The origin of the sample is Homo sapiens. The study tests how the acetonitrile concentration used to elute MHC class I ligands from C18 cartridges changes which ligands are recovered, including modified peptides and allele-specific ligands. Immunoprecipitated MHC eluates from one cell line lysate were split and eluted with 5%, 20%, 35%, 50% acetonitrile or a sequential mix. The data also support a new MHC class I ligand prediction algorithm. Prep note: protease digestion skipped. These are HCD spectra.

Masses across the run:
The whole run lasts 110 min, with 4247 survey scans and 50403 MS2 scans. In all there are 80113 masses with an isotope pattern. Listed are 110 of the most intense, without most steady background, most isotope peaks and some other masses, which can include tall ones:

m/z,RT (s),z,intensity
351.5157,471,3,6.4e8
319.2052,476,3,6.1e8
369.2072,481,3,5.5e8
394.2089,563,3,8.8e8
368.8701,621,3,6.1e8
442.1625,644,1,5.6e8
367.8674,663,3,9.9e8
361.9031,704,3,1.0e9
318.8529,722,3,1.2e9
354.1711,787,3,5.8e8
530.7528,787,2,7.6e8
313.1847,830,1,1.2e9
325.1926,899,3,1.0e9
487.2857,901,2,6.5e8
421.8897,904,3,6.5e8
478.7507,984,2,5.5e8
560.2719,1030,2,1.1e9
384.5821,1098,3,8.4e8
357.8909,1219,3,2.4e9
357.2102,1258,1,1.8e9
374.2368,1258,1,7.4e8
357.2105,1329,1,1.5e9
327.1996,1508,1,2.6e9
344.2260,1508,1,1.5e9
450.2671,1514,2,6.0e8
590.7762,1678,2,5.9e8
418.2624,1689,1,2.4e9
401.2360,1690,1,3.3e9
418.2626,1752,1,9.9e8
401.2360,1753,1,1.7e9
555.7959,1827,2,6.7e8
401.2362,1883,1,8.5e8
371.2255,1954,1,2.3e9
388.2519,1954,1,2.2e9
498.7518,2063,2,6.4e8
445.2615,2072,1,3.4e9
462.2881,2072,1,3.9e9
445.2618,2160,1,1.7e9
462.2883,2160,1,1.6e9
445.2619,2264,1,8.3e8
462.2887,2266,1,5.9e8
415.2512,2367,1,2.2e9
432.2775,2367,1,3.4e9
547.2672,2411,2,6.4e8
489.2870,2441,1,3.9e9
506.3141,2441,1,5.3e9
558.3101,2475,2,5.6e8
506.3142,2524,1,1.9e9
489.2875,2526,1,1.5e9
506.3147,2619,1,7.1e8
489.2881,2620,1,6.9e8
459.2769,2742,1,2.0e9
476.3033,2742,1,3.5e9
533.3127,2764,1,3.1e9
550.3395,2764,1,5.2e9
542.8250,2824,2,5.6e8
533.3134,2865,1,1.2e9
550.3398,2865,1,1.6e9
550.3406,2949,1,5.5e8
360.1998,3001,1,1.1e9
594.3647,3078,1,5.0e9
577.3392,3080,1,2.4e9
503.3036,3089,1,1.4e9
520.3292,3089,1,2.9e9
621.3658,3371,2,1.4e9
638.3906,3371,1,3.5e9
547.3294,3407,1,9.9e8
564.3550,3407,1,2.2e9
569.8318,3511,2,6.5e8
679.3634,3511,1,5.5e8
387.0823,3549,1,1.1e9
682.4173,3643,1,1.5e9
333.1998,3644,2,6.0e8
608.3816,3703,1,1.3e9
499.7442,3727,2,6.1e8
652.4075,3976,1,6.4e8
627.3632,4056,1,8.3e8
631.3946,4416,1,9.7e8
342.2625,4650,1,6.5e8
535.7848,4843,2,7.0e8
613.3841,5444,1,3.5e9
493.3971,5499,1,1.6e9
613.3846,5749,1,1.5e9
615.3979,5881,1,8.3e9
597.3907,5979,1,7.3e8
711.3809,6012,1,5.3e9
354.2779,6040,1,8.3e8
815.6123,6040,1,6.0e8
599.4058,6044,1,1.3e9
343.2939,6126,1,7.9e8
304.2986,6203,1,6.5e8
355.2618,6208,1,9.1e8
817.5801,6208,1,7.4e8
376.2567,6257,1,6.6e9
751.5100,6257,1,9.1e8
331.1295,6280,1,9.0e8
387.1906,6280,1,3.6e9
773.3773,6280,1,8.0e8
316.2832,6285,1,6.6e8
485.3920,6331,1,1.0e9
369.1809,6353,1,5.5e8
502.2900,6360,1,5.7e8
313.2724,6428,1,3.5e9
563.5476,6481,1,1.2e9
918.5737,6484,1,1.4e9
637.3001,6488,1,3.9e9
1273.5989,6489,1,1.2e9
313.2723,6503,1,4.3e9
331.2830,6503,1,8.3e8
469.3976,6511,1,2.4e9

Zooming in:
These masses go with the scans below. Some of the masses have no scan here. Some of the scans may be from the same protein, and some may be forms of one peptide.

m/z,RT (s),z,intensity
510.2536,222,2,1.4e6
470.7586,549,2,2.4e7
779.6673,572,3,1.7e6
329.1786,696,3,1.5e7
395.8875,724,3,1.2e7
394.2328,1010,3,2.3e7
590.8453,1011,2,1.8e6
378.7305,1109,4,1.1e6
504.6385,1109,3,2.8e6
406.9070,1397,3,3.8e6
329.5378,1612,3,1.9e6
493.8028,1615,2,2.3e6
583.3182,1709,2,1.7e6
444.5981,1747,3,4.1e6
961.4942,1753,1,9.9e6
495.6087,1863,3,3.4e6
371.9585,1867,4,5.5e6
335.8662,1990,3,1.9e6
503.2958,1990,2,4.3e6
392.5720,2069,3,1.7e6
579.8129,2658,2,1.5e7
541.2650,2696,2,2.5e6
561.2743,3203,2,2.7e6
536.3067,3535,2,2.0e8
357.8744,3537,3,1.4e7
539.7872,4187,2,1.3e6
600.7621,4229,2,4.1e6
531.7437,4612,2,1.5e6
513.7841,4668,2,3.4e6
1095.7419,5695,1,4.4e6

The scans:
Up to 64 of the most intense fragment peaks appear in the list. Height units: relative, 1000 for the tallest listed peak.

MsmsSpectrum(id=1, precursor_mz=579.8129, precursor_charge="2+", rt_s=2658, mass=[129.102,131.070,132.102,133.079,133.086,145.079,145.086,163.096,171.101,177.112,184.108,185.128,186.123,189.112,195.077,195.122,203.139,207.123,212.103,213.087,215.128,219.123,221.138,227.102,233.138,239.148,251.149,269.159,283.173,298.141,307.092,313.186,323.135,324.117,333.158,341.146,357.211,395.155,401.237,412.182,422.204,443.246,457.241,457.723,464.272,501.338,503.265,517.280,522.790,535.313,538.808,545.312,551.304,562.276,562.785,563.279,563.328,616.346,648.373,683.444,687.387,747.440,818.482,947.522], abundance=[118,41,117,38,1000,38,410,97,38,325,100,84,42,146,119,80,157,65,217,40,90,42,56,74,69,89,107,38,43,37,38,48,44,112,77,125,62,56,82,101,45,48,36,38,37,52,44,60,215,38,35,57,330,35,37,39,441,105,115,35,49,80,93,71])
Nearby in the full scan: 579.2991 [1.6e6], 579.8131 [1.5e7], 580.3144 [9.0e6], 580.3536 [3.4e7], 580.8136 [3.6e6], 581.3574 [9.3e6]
Assigned peaks:
mz,ion
132.10,y1+ +L
203.14,y2+ +A
501.34,y5+ +GKI
648.37,y6+ +M[Oxidation]
747.44,y7+ +V
818.48,y8+ +A
947.52,y9+ +E
522.79,y10++ +P
212.10,b2+ +NP
341.15,b3+ +E
412.18,b4+ +A
422.20,b8++
185.13,y2-H2O+
683.44,y7-CH4SO+
195.08,b2-NH3+
323.14,b3-H2O+
324.12,b3-NH3+
395.16,b4-NH3+
184.11,a2+
298.14,int(PEA)
333.16,int(M[Oxidation]GK)
Possible identities:
- NPEAVM[Oxidation]GKIAL (high, 99%)
Source protein: ER degradation-enhancing alpha-mannosidase-like protein 3 (EDEM3, Q9BZQ6)

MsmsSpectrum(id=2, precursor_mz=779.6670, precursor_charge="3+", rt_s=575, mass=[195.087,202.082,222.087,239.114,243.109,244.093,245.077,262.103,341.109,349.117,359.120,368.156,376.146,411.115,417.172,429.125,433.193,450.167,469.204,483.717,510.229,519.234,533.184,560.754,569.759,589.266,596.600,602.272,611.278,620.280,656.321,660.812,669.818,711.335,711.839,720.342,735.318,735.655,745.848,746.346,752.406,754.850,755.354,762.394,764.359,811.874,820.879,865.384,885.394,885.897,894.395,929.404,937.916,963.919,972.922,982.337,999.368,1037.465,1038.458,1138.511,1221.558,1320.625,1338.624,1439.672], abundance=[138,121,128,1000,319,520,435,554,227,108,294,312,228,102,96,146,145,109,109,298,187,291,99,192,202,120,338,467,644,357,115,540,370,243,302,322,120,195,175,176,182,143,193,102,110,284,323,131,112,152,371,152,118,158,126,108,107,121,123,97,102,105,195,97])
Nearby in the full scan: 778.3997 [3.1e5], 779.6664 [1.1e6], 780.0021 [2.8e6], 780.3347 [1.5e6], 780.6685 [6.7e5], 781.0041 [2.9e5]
Assigned peaks:
mz,ion
262.10,y2+ +QD
376.15,y3+ +N
999.37,y9+
239.11,b2+ +TH
368.16,b3+ +E
469.20,b4+ +T
865.38,b8+
433.19,b8++
483.72,b9++ +T
1037.47,b10+ +A
519.23,b10++
1138.51,b11+ +T
569.76,b11++
620.28,b12++ +T
1338.62,b13+ +V
669.82,b13++
1439.67,b14+ +T
720.34,b14++
820.88,b16++ +SN
894.40,b17++ +M[Oxidation]
937.92,b18++ +S
1038.46,b20++ +SN
244.09,y2-H2O+
245.08,y2-NH3+
359.12,y3-NH3+
533.18,y5-NH3+
982.34,y9-NH3+
510.23,b10-H2O++
560.75,b11-H2O++
1221.56,b12-H2O+
611.28,b12-H2O++
1320.63,b13-H2O+
660.81,b13-H2O++
711.34,b14-H2O++
754.85,b15-H2O++
811.87,b16-H2O++
885.39,b17-H2O++
929.40,b18-NH3++
972.92,b19-NH3++
202.08,int(SN)
243.11,int(NQ)
349.12,int(SNM[Oxidation])
417.17,int(SSNQ)
450.17,int(TSNM[Oxidation])
711.84,b14-H2O++ 13C
755.35,b15-H2O++ 13C
885.90,b17-H2O++ 13C
Possible identities:
- THETGTTHTATTVTSNM[Oxidation]SSNQD (high, 99%)
Source protein: Host cell factor 1 (HCFC1, P51610)

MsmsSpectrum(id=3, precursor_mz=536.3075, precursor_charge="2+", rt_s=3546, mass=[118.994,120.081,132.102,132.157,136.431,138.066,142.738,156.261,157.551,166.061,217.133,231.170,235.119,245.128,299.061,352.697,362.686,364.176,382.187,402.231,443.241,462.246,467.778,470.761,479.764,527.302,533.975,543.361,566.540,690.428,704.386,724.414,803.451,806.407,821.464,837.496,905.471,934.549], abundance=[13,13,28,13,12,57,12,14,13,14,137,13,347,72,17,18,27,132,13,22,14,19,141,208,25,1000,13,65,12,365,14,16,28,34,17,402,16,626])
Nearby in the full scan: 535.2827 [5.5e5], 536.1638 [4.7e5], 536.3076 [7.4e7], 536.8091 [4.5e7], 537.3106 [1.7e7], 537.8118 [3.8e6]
Assigned peaks:
mz,ion
132.10,y1+ +L
231.17,y2+ +V
543.36,y5+ +GRV
690.43,y6+ +F
837.50,y7+ +F
934.55,y8+ +P
467.78,y8++
235.12,b2+ +HP
382.19,b3+ +F
470.76,b8++
364.18,b3-H2O+
362.69,b6-H2O++
462.25,b8-NH3++
527.30,precursor-H2O++
217.13,int(PF-CO)
245.13,int(PF)
704.39,int(PFFGRV)
120.08,immonium F
Possible identities:
- HPFFGRVVL (high, 99%)
Source protein: ER degradation-enhancing alpha-mannosidase-like protein 3 (EDEM3, Q9BZQ6)

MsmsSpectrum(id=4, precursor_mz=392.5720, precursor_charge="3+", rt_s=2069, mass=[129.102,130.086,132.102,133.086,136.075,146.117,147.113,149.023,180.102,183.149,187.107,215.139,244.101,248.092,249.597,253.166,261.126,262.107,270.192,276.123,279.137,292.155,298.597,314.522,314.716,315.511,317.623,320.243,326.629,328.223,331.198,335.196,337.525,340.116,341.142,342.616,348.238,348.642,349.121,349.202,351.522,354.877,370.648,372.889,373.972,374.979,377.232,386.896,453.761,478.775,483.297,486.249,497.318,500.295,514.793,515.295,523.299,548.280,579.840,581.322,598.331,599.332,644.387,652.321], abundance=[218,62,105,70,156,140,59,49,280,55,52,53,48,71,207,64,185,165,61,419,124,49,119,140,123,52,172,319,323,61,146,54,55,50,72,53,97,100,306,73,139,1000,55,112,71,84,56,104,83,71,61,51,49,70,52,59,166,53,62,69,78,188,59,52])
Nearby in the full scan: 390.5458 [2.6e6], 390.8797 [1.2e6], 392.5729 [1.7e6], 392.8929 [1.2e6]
Assigned peaks:
mz,ion
132.10,y1+ +L
314.72,y5++
453.76,y7++ +YD
354.88,y8+++ +R
270.19,b2+ +LR
548.28,b4+ +YD
523.30,y8-NH3++
253.17,b2-NH3+
478.78,b7-NH3++
386.90,precursor-NH3+++
136.08,immonium Y
Possible identities:
- LRYDRLRAL (fairly high, 90%)
Source protein: Beta-1,4 N-acetylgalactosaminyltransferase 1 (B4GALNT1, Q00973)

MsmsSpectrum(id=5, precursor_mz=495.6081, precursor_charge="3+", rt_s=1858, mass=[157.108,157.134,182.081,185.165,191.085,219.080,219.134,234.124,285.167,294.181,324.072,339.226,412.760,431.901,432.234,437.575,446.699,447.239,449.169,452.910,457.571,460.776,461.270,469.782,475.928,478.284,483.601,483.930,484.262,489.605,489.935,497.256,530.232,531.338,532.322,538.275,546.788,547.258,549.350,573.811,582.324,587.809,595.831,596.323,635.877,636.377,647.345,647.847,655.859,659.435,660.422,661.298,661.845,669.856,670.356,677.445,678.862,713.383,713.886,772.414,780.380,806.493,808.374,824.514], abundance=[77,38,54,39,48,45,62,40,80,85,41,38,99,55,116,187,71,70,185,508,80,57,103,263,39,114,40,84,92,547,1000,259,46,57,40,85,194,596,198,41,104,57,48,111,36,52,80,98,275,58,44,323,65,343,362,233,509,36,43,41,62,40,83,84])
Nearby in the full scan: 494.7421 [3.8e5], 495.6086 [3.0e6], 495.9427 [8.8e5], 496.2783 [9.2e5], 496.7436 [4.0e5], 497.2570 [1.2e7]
Assigned peaks:
mz,ion
294.18,y2+ +FK
549.35,y4+ +RV
677.45,y5+ +K
339.23,y5++
824.51,y6+ +F
412.76,y6++
469.78,y7++ +N
285.17,b2+ +RQ
432.23,b3+ +F
547.26,b4+ +D
808.37,b6+ +NF
546.79,b8++ +KR
596.32,b9++ +V
669.86,b10++ +F
531.34,y4-H2O+
532.32,y4-NH3+
660.42,y5-NH3+
461.27,y7-NH3++
655.86,y10-H2O++
530.23,b4-NH3+
538.28,b8-NH3++
587.81,b9-NH3++
780.38,a6+
489.61,precursor-H2O+++
489.94,precursor-NH3+++
670.36,b10++ 13C
Possible identities:
- RQFDNFKRVFK (high, 99%)
Source protein: Acidic fibroblast growth factor intracellular-binding protein (FIBP, O43427)

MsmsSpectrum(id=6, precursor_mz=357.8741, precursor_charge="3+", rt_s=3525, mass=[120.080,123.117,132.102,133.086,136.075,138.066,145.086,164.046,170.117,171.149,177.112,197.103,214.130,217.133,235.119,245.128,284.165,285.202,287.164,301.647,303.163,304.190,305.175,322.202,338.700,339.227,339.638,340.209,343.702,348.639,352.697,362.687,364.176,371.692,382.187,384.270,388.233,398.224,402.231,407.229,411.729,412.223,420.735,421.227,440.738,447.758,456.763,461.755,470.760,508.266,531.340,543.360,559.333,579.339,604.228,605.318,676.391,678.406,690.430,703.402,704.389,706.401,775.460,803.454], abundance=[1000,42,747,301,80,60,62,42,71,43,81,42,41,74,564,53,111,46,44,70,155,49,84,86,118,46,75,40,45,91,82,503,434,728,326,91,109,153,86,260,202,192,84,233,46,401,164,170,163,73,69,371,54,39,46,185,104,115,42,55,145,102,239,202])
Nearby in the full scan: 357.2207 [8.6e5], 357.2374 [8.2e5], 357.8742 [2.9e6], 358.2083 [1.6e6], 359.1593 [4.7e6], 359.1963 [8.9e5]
Same neutral mass as scan 3, at another charge and at about the same time. Shared peaks include scan 3's b2+, b3+, b8++, y1+, y5+ and y6+.
Assigned peaks:
mz,ion
132.10,y1+ +L
543.36,y5+
690.43,y6+ +F
235.12,b2+ +HP
382.19,b3+ +F
371.69,b6++ +FGR
421.23,b7++ +V
470.76,b8++ +V
364.18,b3-H2O+
362.69,b6-H2O++
412.22,b7-H2O++
461.76,b8-H2O++
214.13,int(GR)
217.13,int(PF-CO)
245.13,int(PF)
508.27,int(FFGR)
605.32,int(PFFGR)
704.39,int(PFFGRV)
120.08,immonium F
Possible identities:
- HPFFGRVVL (high, 99%)
Source protein: ER degradation-enhancing alpha-mannosidase-like protein 3 (EDEM3, Q9BZQ6)

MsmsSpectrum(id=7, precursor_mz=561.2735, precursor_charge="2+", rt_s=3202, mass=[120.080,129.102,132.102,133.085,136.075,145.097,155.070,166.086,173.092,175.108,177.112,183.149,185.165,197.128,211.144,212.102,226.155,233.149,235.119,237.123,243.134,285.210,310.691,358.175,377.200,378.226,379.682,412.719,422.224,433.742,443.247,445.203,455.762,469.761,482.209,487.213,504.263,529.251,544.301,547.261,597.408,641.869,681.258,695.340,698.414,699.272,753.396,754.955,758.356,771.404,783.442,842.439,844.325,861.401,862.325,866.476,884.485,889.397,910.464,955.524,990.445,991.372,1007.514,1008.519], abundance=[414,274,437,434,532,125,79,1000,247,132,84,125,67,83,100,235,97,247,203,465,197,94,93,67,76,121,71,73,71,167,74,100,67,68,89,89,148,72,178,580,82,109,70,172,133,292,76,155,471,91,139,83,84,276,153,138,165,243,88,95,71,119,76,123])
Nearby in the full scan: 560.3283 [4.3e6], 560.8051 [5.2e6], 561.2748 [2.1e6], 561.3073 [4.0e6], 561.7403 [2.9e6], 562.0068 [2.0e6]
Assigned peaks:
mz,ion
132.10,y1+ +L
233.15,y2+ +T
547.26,b4+
758.36,b6+ +PN
379.68,b6++
889.40,b7+ +M
445.20,b7++
990.45,b8+ +T
529.25,b4-H2O+
487.21,b8-NH3++
861.40,a7+
120.08,immonium F
Possible identities:
- DRFQPNMTL (high, 98%)
Source protein: Proteasome subunit beta type-10 (PSMB10, P40306)
Probable co-eluting peptide: LPKSPPYTAF, 2+, precursor 560.81. Ions: y1+ 166.09, b2+ 211.14, y2+ 237.12, y6+ 695.34, b7+ 783.44, b8+ 884.49, y8+ 910.46, b9+ 955.52, y9+ 1007.51

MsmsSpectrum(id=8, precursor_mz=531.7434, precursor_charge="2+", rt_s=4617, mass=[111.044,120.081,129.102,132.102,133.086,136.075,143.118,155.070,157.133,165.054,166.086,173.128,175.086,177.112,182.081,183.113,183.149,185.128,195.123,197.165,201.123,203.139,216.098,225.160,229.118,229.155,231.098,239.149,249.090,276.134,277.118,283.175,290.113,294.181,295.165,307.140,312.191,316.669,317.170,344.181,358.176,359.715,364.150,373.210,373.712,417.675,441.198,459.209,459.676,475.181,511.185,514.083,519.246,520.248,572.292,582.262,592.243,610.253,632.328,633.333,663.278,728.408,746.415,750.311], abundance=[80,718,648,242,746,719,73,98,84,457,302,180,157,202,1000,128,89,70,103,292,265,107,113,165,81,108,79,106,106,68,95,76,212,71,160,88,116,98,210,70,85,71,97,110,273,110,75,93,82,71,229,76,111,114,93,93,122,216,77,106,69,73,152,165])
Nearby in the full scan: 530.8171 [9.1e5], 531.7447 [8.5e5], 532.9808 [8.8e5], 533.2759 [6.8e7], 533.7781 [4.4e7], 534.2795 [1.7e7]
Assigned peaks:
mz,ion
182.08,y1+ +Y
295.17,y2+ +L
249.09,b2+ +M[Oxidation]T
511.19,b4+ +FD
610.25,b5+ +V
592.24,b5-H2O+
663.28,b6-H2O+
750.31,b7-H2O+
582.26,a5+
364.15,int(TFD)
120.08,immonium F
136.08,immonium Y
Possible identities:
- M[Oxidation]TFDVASLY (high, 99%)
Source protein: BTB/POZ domain-containing protein 9 (BTBD9, Q96Q07)

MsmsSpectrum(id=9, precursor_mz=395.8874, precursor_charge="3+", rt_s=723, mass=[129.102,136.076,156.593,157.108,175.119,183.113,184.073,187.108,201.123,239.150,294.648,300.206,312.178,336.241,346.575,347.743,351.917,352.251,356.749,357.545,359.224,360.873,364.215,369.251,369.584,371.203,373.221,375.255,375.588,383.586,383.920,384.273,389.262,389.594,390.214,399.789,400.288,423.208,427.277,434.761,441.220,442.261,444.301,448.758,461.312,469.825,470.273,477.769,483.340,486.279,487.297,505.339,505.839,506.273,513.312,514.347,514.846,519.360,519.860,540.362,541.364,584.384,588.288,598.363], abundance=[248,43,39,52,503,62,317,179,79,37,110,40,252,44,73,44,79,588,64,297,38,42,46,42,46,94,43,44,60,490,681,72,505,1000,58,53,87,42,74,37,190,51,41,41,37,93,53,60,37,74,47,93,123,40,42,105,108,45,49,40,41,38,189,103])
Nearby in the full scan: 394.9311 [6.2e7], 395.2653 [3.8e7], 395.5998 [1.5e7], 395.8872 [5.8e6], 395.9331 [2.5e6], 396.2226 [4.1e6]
Assigned peaks:
mz,ion
175.12,y1+ +R
312.18,y2+ +H
156.59,y2++
441.22,y3+ +E
588.29,y4+ +F
294.65,y4++
486.28,y7++ +RVK
357.55,y8+++ +V
371.20,b3+ +DVR
470.27,b4+ +V
598.36,b5+ +K
373.22,b6++ +F
506.27,b8++ +EH
157.11,y1-H2O+
423.21,y3-H2O+
477.77,y7-NH3++
364.22,b6-H2O++
187.11,a2+
390.21,precursor-NH3+++
384.27,int(RVK)
483.34,int(VRVK)
Possible identities:
- DVRVKFEHR (high, 99%)
Source protein: Mitogen-activated protein kinase kinase kinase 2 (MAP3K2, Q9Y2U5)

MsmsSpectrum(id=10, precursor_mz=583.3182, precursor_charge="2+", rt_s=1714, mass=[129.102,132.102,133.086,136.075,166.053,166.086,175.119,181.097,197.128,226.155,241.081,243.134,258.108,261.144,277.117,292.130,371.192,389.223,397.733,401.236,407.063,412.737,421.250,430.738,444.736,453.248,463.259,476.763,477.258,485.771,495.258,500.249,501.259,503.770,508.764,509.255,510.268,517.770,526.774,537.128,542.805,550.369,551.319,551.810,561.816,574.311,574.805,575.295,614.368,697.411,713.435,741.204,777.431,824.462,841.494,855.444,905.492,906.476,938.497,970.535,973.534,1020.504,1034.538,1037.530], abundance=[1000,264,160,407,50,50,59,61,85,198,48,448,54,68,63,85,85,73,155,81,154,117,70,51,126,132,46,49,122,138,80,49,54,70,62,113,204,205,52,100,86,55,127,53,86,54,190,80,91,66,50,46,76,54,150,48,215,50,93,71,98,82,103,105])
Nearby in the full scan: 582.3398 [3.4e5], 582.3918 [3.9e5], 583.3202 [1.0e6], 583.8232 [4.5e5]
Assigned peaks:
mz,ion
132.10,y1+ +L
261.14,y2+ +E
1037.53,y8+
226.16,b2+ +KP
614.37,b5+ +KLM[Oxidation]
777.43,b6+ +Y
389.22,b6++
905.49,b7+ +Q
453.25,b7++
1034.54,b8+ +E
517.77,b8++
243.13,y2-H2O+
371.19,y3-H2O+
973.53,y8-CH4SO+
1020.50,y8-NH3+
510.27,y8-H2O++
550.37,b5-CH4SO+
713.44,b6-CH4SO+
841.49,b7-CH4SO+
444.74,b7-NH3++
970.54,b8-CH4SO+
508.76,b8-H2O++
509.26,b8-NH3++
551.32,precursor-CH4SO++
574.31,precursor-H2O++
574.81,precursor-NH3++
258.11,int(QE)
292.13,int(YQ)
136.08,immonium Y
Possible identities:
- KPKLM[Oxidation]YQEL (high, 98%)
Source protein: 5'-3' exonuclease PLD3 (PLD3, Q8IV08)

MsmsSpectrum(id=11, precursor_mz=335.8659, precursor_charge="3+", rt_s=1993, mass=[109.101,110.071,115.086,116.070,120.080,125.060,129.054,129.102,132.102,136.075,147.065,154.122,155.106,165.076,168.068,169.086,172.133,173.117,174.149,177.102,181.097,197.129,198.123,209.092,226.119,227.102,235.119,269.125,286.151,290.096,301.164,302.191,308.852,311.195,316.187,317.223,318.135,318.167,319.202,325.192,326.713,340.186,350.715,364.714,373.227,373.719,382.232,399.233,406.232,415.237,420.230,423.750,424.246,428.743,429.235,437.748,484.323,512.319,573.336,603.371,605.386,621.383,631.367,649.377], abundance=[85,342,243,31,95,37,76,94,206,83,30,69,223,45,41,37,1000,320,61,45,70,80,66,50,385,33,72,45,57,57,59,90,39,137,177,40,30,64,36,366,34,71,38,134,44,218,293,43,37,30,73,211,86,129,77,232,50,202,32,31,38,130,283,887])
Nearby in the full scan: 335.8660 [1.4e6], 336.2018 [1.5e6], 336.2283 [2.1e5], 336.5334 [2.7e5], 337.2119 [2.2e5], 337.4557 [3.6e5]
Assigned peaks:
mz,ion
132.10,y1+ +L
286.15,b2+ +ER
399.23,b3+ +L
512.32,b4+ +I
649.38,b5+ +H
325.19,b5++
373.72,b6++ +P
437.75,b7++ +Q
340.19,y3-NH3+
269.13,b2-NH3+
631.37,b5-H2O+
316.19,b5-H2O++
364.71,b6-H2O++
428.74,b7-H2O++
429.24,b7-NH3++
484.32,a4+
621.38,a5+
198.12,int(PQ-CO)
226.12,int(PQ)
235.12,int(HP)
110.07,immonium H
Possible identities:
- ERLIHPQL (fairly high, 95%)
Source protein: BLOC-3 complex member HPS1 (HPS1, Q92902)

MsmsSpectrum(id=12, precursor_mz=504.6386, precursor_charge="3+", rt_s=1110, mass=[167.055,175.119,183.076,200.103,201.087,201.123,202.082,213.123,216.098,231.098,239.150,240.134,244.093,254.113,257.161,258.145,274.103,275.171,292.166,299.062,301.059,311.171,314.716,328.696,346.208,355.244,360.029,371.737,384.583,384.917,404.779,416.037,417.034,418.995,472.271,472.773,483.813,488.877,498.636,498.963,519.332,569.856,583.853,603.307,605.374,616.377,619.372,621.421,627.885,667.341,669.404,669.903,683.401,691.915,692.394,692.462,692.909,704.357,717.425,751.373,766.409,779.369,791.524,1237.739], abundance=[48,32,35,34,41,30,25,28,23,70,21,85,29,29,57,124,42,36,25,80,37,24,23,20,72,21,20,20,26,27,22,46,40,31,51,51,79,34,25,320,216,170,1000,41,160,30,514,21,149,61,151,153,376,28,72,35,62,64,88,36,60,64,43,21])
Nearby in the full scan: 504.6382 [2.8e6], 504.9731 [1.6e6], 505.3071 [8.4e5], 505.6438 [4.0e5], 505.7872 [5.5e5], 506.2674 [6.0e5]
Assigned peaks:
mz,ion
275.17,y2+ +QK
346.21,y3+ +A
603.31,y6+ +GAE
704.36,y7+ +T
355.24,b6++
404.78,b7++ +V
483.81,b9++ +TG
519.33,b10++ +A
583.85,b11++ +E
1237.74,b12+ +A
619.37,b12++
683.40,b13++ +Q
257.16,y2-H2O+
258.15,y2-NH3+
621.42,b5-NH3+
692.46,b6-NH3+
791.52,b7-NH3+
498.64,precursor-H2O+++
498.96,precursor-NH3+++
183.08,int(AE-H2O)
200.10,int(AQ)
201.09,int(AE)
201.12,int(VT)
Possible identities:
- IRRIVAVTGAEAQK (high, 99%)
Source protein: Alanine--tRNA ligase, cytoplasmic (AARS1, P49588)

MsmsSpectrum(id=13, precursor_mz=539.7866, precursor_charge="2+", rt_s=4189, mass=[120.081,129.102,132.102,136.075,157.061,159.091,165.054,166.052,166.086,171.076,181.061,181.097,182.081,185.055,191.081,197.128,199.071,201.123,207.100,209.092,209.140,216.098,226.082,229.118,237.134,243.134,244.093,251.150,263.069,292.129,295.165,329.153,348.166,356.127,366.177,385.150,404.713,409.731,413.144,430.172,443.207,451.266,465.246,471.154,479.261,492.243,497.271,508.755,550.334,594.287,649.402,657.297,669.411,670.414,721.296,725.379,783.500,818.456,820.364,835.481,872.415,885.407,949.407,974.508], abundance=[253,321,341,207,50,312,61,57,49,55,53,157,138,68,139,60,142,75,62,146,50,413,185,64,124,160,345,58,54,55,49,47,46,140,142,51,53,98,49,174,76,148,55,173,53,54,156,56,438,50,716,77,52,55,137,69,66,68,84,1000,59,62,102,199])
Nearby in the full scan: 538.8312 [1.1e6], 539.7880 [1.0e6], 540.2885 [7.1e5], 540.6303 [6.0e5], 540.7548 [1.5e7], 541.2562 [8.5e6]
Assigned peaks:
mz,ion
182.08,y1+ +Y
295.17,y2+ +L
451.27,y3+ +R
550.33,y4+ +V
649.40,y5+ +V
835.48,y6+ +W
244.09,b2+ +NE
430.17,b3+ +W
818.46,y6-NH3+
409.73,y6-NH3++
226.08,b2-H2O+
413.14,b3-NH3+
216.10,a2+
136.08,immonium Y
159.09,immonium W
Possible identities:
- NEWVVRLY (high, 99%)
Source protein: Serine/threonine-protein kinase LATS1 (LATS1, O95835)

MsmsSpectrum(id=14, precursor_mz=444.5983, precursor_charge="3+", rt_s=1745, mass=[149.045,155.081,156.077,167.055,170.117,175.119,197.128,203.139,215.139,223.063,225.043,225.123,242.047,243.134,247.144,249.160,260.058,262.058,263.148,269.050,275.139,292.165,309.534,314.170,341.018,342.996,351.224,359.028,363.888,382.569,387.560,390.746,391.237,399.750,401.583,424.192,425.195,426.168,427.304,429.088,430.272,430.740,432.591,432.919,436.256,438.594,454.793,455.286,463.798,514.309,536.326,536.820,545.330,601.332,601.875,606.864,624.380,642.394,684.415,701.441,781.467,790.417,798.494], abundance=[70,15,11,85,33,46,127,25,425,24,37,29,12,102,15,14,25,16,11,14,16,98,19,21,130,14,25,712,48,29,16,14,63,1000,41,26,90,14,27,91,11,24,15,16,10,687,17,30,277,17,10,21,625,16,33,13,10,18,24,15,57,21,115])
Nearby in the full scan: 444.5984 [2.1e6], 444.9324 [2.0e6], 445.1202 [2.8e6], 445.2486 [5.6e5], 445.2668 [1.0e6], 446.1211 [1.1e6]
Assigned peaks:
mz,ion
175.12,y1+ +R
701.44,y6+
351.22,y6++
798.49,y7+ +P
399.75,y7++
463.80,y8++ +K
309.53,y8+++
545.33,y9++ +Y
363.89,y9+++
601.88,y10++ +I
401.58,y10+++
243.13,b2+ +EI
514.31,y4-NH3+
684.42,y6-NH3+
781.47,y7-NH3+
390.75,y7-H2O++
391.24,y7-NH3++
454.79,y8-H2O++
455.29,y8-NH3++
536.33,y9-H2O++
536.82,y9-NH3++
225.12,b2-H2O+
215.14,a2+
438.59,precursor-H2O+++
155.08,int(PG)
292.17,int(YK)
624.38,int(PGLSRL)
Possible identities:
- EIYKPGLSRLR (high, 99%)
Source protein: Telomerase-binding protein EST1A (SMG6, Q86US8)

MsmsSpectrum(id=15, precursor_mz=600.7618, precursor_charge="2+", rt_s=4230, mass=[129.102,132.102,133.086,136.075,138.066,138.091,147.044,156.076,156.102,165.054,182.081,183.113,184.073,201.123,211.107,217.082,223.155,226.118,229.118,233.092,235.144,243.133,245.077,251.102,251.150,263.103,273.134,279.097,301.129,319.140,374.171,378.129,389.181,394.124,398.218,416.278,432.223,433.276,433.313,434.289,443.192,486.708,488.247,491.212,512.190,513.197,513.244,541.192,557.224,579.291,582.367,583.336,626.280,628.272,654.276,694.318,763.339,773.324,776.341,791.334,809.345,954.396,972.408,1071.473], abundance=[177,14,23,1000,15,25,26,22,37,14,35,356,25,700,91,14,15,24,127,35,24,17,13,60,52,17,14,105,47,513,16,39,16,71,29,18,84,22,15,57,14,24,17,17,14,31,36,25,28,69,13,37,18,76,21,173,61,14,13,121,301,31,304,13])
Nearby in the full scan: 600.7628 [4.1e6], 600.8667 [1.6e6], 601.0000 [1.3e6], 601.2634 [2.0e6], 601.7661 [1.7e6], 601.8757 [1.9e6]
Assigned peaks:
mz,ion
182.08,y1+ +Y
319.14,y2+ +H
432.22,y3+ +L
579.29,y4+ +F
694.32,y5+ +D
809.35,y6+ +D
972.41,y7+ +Y
486.71,y7++
1071.47,y8+ +V
229.12,b2+ +EV
301.13,y2-H2O+
791.33,y6-H2O+
954.40,y7-H2O+
211.11,b2-H2O+
374.17,b3-H2O+
201.12,a2+
223.16,int(LH-CO)
251.10,int(YD-CO)
251.15,int(LH)
263.10,int(DF)
279.10,int(YD)
378.13,int(DDF)
394.12,int(YDD)
398.22,int(FLH)
491.21,int(DDFL)
513.24,int(DFLH)
541.19,int(YDDF)
136.08,immonium Y
Possible identities:
- EVYDDFLHY (high, 99%)
Source protein: Dipeptidyl peptidase 1 (CTSC, P53634)

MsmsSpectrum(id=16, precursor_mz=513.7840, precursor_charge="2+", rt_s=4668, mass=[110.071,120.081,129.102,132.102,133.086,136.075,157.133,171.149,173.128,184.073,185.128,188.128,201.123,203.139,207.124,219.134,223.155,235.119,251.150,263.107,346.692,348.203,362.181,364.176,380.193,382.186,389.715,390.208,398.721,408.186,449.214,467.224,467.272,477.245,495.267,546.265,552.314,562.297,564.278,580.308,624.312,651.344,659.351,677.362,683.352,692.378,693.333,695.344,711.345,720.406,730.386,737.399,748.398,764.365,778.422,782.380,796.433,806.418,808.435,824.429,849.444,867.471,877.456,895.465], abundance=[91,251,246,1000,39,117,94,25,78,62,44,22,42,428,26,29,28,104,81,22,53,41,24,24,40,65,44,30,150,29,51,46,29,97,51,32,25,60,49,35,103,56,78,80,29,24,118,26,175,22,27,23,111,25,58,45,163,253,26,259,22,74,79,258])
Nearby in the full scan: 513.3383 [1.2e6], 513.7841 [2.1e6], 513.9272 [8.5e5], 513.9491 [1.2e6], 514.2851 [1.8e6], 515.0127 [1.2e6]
Assigned peaks:
mz,ion
132.10,y1+ +L
203.14,y2+ +A
382.19,b3+ +FPH
495.27,b4+ +L
624.31,b5+ +E
711.35,b6+ +S
824.43,b7+ +L
895.47,b8+ +A
185.13,y2-H2O+
364.18,b3-H2O+
693.33,b6-H2O+
806.42,b7-H2O+
877.46,b8-H2O+
467.27,a4+
683.35,a6+
796.43,a7+
867.47,a8+
173.13,int(SL-CO)
201.12,int(SL)
207.12,int(PH-CO)
223.16,int(HL-CO)
235.12,int(PH)
251.15,int(HL)
348.20,int(PHL)
362.18,int(HLE-H2O)
380.19,int(HLE)
467.22,int(HLES)
477.25,int(PHLE)
564.28,int(PHLES)
677.36,int(PHLESL)
110.07,immonium H
120.08,immonium F
Possible identities:
- FPHLESLAL (high, 99%)
Source protein: Gamma-tubulin complex component 5 (TUBGCP5, Q96RT8)

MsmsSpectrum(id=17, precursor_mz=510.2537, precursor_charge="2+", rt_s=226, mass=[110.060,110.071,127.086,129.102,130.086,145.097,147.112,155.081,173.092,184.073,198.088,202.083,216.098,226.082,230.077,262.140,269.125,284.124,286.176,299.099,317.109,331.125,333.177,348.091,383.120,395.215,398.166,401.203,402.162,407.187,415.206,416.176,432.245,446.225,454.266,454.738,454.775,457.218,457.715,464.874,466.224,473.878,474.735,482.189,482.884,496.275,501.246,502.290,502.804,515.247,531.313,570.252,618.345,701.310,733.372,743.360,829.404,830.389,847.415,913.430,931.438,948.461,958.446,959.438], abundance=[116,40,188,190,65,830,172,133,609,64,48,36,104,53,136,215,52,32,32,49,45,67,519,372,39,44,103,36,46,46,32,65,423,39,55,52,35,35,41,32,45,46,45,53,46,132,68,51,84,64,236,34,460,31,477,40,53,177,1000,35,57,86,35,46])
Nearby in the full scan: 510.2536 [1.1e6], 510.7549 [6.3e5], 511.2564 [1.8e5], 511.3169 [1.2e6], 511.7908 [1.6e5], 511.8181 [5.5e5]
Assigned peaks:
mz,ion
147.11,y1+ +K
262.14,y2+ +D
333.18,y3+ +A
432.25,y4+ +V
531.31,y5+ +V
618.35,y6+ +S
733.37,y7+ +D
847.42,y8+ +N
948.46,y9+ +T
474.74,y9++
173.09,b2+ +AT
402.16,b4+ +ND
129.10,y1-H2O+
130.09,y1-NH3+
829.40,y8-H2O+
830.39,y8-NH3+
415.21,y8-H2O++
931.44,y9-NH3+
466.22,y9-NH3++
155.08,b2-H2O+
269.13,b3-H2O+
570.25,b6-H2O+
145.10,a2+
501.25,precursor-H2O++
198.09,int(TN-H2O)
202.08,int(ND-CO)
216.10,int(TN)
230.08,int(ND)
286.18,int(SVV)
299.10,int(NDS-H2O)
317.11,int(NDS)
331.13,int(TND)
401.20,int(DSVV)
416.18,int(NDSV)
Possible identities:
- ATNDSVVADK (high, 99%)
Source protein: Proteasome subunit beta type-10 (PSMB10, P40306)

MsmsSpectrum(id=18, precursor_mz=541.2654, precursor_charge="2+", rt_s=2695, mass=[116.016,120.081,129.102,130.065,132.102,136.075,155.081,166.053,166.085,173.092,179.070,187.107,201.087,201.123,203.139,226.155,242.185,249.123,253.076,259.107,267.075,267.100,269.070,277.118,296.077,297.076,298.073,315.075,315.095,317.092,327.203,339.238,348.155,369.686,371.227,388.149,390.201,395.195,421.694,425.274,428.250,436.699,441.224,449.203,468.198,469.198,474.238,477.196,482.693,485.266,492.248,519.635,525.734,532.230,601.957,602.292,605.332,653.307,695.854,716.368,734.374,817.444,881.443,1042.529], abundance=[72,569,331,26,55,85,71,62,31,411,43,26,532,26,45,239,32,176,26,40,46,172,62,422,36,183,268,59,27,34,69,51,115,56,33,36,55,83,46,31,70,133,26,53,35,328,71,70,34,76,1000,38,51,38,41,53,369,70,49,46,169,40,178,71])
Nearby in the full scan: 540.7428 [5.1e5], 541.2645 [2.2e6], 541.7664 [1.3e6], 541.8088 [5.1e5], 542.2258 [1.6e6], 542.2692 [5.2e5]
Assigned peaks:
mz,ion
166.05,y1+ +M[Oxidation]
267.10,y2+ +T
395.20,y3+ +K
492.25,y4+ +P
605.33,y5+ +L
734.37,y6+ +E
881.44,y7+ +F
441.22,y7++
201.09,b2+ +AE
348.16,b3+ +F
477.20,b4+ +E
428.25,y4-CH4SO+
474.24,y4-H2O+
716.37,y6-H2O+
817.44,y7-CH4SO+
173.09,a2+
449.20,a4+
226.16,int(PK)
249.12,int(EF-CO)
259.11,int(EF-H2O)
277.12,int(EF)
327.20,int(PKT)
339.24,int(LPK)
390.20,int(FEL)
120.08,immonium F
Possible identities:
- AEFELPKTM[Oxidation] (high, 99%)
Source protein: Immunoglobulin-binding protein 1 (IGBP1, P78318)

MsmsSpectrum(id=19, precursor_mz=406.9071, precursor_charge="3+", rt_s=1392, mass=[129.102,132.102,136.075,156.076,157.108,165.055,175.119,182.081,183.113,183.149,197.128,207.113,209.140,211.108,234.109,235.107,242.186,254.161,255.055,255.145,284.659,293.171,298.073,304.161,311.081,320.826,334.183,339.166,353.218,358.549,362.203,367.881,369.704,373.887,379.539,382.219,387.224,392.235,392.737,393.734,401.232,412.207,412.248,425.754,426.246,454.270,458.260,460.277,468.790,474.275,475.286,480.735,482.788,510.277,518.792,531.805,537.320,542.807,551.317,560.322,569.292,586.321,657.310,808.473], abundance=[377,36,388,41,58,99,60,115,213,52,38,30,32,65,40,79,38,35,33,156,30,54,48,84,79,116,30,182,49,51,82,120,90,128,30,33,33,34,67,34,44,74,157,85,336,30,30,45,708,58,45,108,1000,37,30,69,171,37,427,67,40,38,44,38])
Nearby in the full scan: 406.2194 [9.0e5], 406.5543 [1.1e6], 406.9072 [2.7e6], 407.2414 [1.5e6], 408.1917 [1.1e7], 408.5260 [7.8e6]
Assigned peaks:
mz,ion
255.15,y2+ +HV
531.81,y10++
254.16,b2+ +RP
382.22,b4+ +GA
334.18,b6++ +ER
369.70,b7++ +A
426.25,b8++ +I
482.79,b9++ +I
551.32,b10++ +H
293.17,b3-H2O+
474.28,b9-NH3++
542.81,b10-NH3++
401.23,precursor-NH3+++
Possible identities:
- RPGAERAIIHV (high, 99%)
Source protein: Tonsoku-like protein (TONSL, Q96HA7)

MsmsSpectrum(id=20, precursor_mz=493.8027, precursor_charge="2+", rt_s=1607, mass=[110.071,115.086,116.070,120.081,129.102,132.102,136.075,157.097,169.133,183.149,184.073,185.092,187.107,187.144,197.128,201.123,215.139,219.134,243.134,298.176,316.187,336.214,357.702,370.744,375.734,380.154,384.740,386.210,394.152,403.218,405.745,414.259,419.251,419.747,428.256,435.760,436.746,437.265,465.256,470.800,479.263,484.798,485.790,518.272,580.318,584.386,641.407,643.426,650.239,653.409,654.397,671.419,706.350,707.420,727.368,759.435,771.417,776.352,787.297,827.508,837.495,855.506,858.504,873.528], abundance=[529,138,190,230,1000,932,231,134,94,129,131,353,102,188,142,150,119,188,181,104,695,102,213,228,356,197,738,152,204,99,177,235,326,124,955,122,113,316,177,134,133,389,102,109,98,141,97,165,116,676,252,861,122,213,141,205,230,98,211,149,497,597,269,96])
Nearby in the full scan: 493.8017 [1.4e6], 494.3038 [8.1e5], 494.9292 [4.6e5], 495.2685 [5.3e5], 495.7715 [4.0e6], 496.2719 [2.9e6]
Assigned peaks:
mz,ion
132.10,y1+ +I
219.13,y2+ +S
316.19,y3+ +P
403.22,y4+ +S
759.44,y7+ +RLS
858.50,y8+ +V
584.39,b5+
671.42,b6+ +S
336.21,b6++
384.74,b7++ +P
855.51,b8+ +S
428.26,b8++
201.12,y2-H2O+
298.18,y3-H2O+
653.41,b6-H2O+
654.40,b6-NH3+
375.73,b7-H2O++
837.50,b8-H2O+
419.25,b8-H2O++
419.75,b8-NH3++
643.43,a6+
827.51,a8+
484.80,precursor-H2O++
157.10,int(SP-CO)
185.09,int(SP)
Possible identities:
- KVRLSSPSI (high, 99%)
Source protein: Host cell factor 1 (HCFC1, P51610)

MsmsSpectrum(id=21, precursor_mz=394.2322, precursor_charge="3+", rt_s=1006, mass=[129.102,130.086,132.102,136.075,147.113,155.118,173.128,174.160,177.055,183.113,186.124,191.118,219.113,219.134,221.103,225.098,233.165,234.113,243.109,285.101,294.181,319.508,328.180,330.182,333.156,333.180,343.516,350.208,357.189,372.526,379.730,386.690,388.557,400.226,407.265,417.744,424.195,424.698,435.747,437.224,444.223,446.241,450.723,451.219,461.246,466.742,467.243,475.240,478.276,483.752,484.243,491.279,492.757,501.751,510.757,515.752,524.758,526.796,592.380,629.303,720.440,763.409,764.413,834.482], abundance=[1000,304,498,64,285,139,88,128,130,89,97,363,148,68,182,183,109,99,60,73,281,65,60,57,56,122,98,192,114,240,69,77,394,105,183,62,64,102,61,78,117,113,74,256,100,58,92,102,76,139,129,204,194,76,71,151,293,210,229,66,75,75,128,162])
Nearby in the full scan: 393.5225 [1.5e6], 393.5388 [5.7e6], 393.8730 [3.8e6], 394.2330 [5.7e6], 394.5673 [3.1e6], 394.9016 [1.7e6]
Assigned peaks:
mz,ion
147.11,y1+ +K
294.18,y2+ +F
407.27,y3+ +I
592.38,y5+ +GK
720.44,y6+ +Q
834.48,y7+ +N
417.74,y7++
491.28,y8++ +F
526.80,y9++ +A
461.25,b4+
129.10,y1-H2O+
130.09,y1-NH3+
183.11,b2-NH3+
330.18,b3-NH3+
444.22,b4-NH3+
629.30,b6-NH3+
435.75,b8-NH3++
388.56,precursor-NH3+++
333.16,int(AFN)
Possible identities:
- KAFNQGKIFK (high, 99%)
Source protein: Elongation factor 1-gamma (EEF1G, P26641)

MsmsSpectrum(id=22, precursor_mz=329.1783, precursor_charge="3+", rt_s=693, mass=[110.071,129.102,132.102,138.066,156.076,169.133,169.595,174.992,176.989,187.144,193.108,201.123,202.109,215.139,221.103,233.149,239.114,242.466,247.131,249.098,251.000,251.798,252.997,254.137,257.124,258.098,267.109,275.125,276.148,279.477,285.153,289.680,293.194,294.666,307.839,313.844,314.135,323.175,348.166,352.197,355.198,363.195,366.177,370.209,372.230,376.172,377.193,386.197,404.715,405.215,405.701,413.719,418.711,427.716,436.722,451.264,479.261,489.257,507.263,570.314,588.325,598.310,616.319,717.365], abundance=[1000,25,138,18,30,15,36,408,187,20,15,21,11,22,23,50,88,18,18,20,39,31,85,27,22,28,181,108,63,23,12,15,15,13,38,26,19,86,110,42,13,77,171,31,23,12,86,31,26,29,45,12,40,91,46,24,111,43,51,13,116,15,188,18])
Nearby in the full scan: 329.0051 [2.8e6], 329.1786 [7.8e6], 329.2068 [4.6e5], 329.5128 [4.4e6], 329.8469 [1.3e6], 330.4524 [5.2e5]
Assigned peaks:
mz,ion
132.10,y1+ +L
233.15,y2+ +T
370.21,y3+ +H
507.26,y4+ +H
254.14,y4++
267.11,b2+ +HE
366.18,b3+ +V
479.26,b4+ +L
616.32,b5+ +H
377.19,b6++ +H
427.72,b7++ +T
215.14,y2-H2O+
352.20,y3-H2O+
489.26,y4-H2O+
249.10,b2-H2O+
348.17,b3-H2O+
598.31,b5-H2O+
418.71,b7-H2O++
239.11,a2+
451.26,a4+
588.33,a5+
323.18,precursor-H2O+++
247.13,int(HH-CO)
275.13,int(HH)
376.17,int(HHT)
110.07,immonium H
Possible identities:
- HEVLHHTL (high, 99%)
Source protein: eIF-2-alpha kinase GCN2 (EIF2AK4, Q9P2K8)

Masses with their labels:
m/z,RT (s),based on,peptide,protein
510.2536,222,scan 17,ATNDSVVADK,PSMB10
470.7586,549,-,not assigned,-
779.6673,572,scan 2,THETGTTHTATTVTSNM[Oxidation]SSNQD,HCFC1
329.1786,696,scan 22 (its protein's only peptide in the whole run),HEVLHHTL,EIF2AK4 (rests on one peptide)
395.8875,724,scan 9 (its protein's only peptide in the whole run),DVRVKFEHR,MAP3K2 (rests on one peptide)
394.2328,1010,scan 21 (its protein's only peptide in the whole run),KAFNQGKIFK,EEF1G (rests on one peptide)
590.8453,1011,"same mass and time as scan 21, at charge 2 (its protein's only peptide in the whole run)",KAFNQGKIFK,EEF1G (rests on one peptide)
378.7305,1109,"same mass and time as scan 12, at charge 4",IRRIVAVTGAEAQK,AARS1
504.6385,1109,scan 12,IRRIVAVTGAEAQK,AARS1
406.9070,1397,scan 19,RPGAERAIIHV,TONSL
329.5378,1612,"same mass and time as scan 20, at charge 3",KVRLSSPSI,HCFC1
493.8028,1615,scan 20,KVRLSSPSI,HCFC1
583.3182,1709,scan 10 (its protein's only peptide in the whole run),KPKLM[Oxidation]YQEL,PLD3 (rests on one peptide)
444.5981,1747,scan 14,EIYKPGLSRLR,SMG6
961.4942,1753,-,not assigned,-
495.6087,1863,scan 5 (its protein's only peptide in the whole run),RQFDNFKRVFK,FIBP (rests on one peptide)
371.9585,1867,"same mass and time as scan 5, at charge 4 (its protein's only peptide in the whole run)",RQFDNFKRVFK,FIBP (rests on one peptide)
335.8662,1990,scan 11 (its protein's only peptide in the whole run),ERLIHPQL,HPS1 (rests on one peptide)
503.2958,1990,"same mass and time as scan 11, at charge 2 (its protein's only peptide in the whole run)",ERLIHPQL,HPS1 (rests on one peptide)
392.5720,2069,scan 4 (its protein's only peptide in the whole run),LRYDRLRAL,B4GALNT1 (rests on one peptide)
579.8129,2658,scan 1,NPEAVM[Oxidation]GKIAL,EDEM3
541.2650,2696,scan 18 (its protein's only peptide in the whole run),AEFELPKTM[Oxidation],IGBP1 (rests on one peptide)
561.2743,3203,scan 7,DRFQPNMTL,PSMB10
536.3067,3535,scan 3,HPFFGRVVL,EDEM3
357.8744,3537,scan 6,HPFFGRVVL,EDEM3
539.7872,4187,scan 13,NEWVVRLY,LATS1
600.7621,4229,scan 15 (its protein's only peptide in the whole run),EVYDDFLHY,CTSC (rests on one peptide)
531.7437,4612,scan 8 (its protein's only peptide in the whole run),M[Oxidation]TFDVASLY,BTBD9 (rests on one peptide)
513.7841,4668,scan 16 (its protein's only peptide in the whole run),FPHLESLAL,TUBGCP5 (rests on one peptide)
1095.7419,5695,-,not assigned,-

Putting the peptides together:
- Scans 1, 3 and 6: 2 peptides of ER degradation-enhancing alpha-mannosidase-like protein 3 (EDEM3, Q9BZQ6). These scans cover residues 655-663 and 698-708 of its 932 residues.
- Scans 2 and 20: 2 peptides of Host cell factor 1 (HCFC1, P51610). These scans cover residues 1217-1225 and 1424-1445 of its 2035 residues.
- Scans 7 and 17: 2 peptides of Proteasome subunit beta type-10 (PSMB10, P40306). These scans cover residues 59-68 and 179-187 of its 273 residues.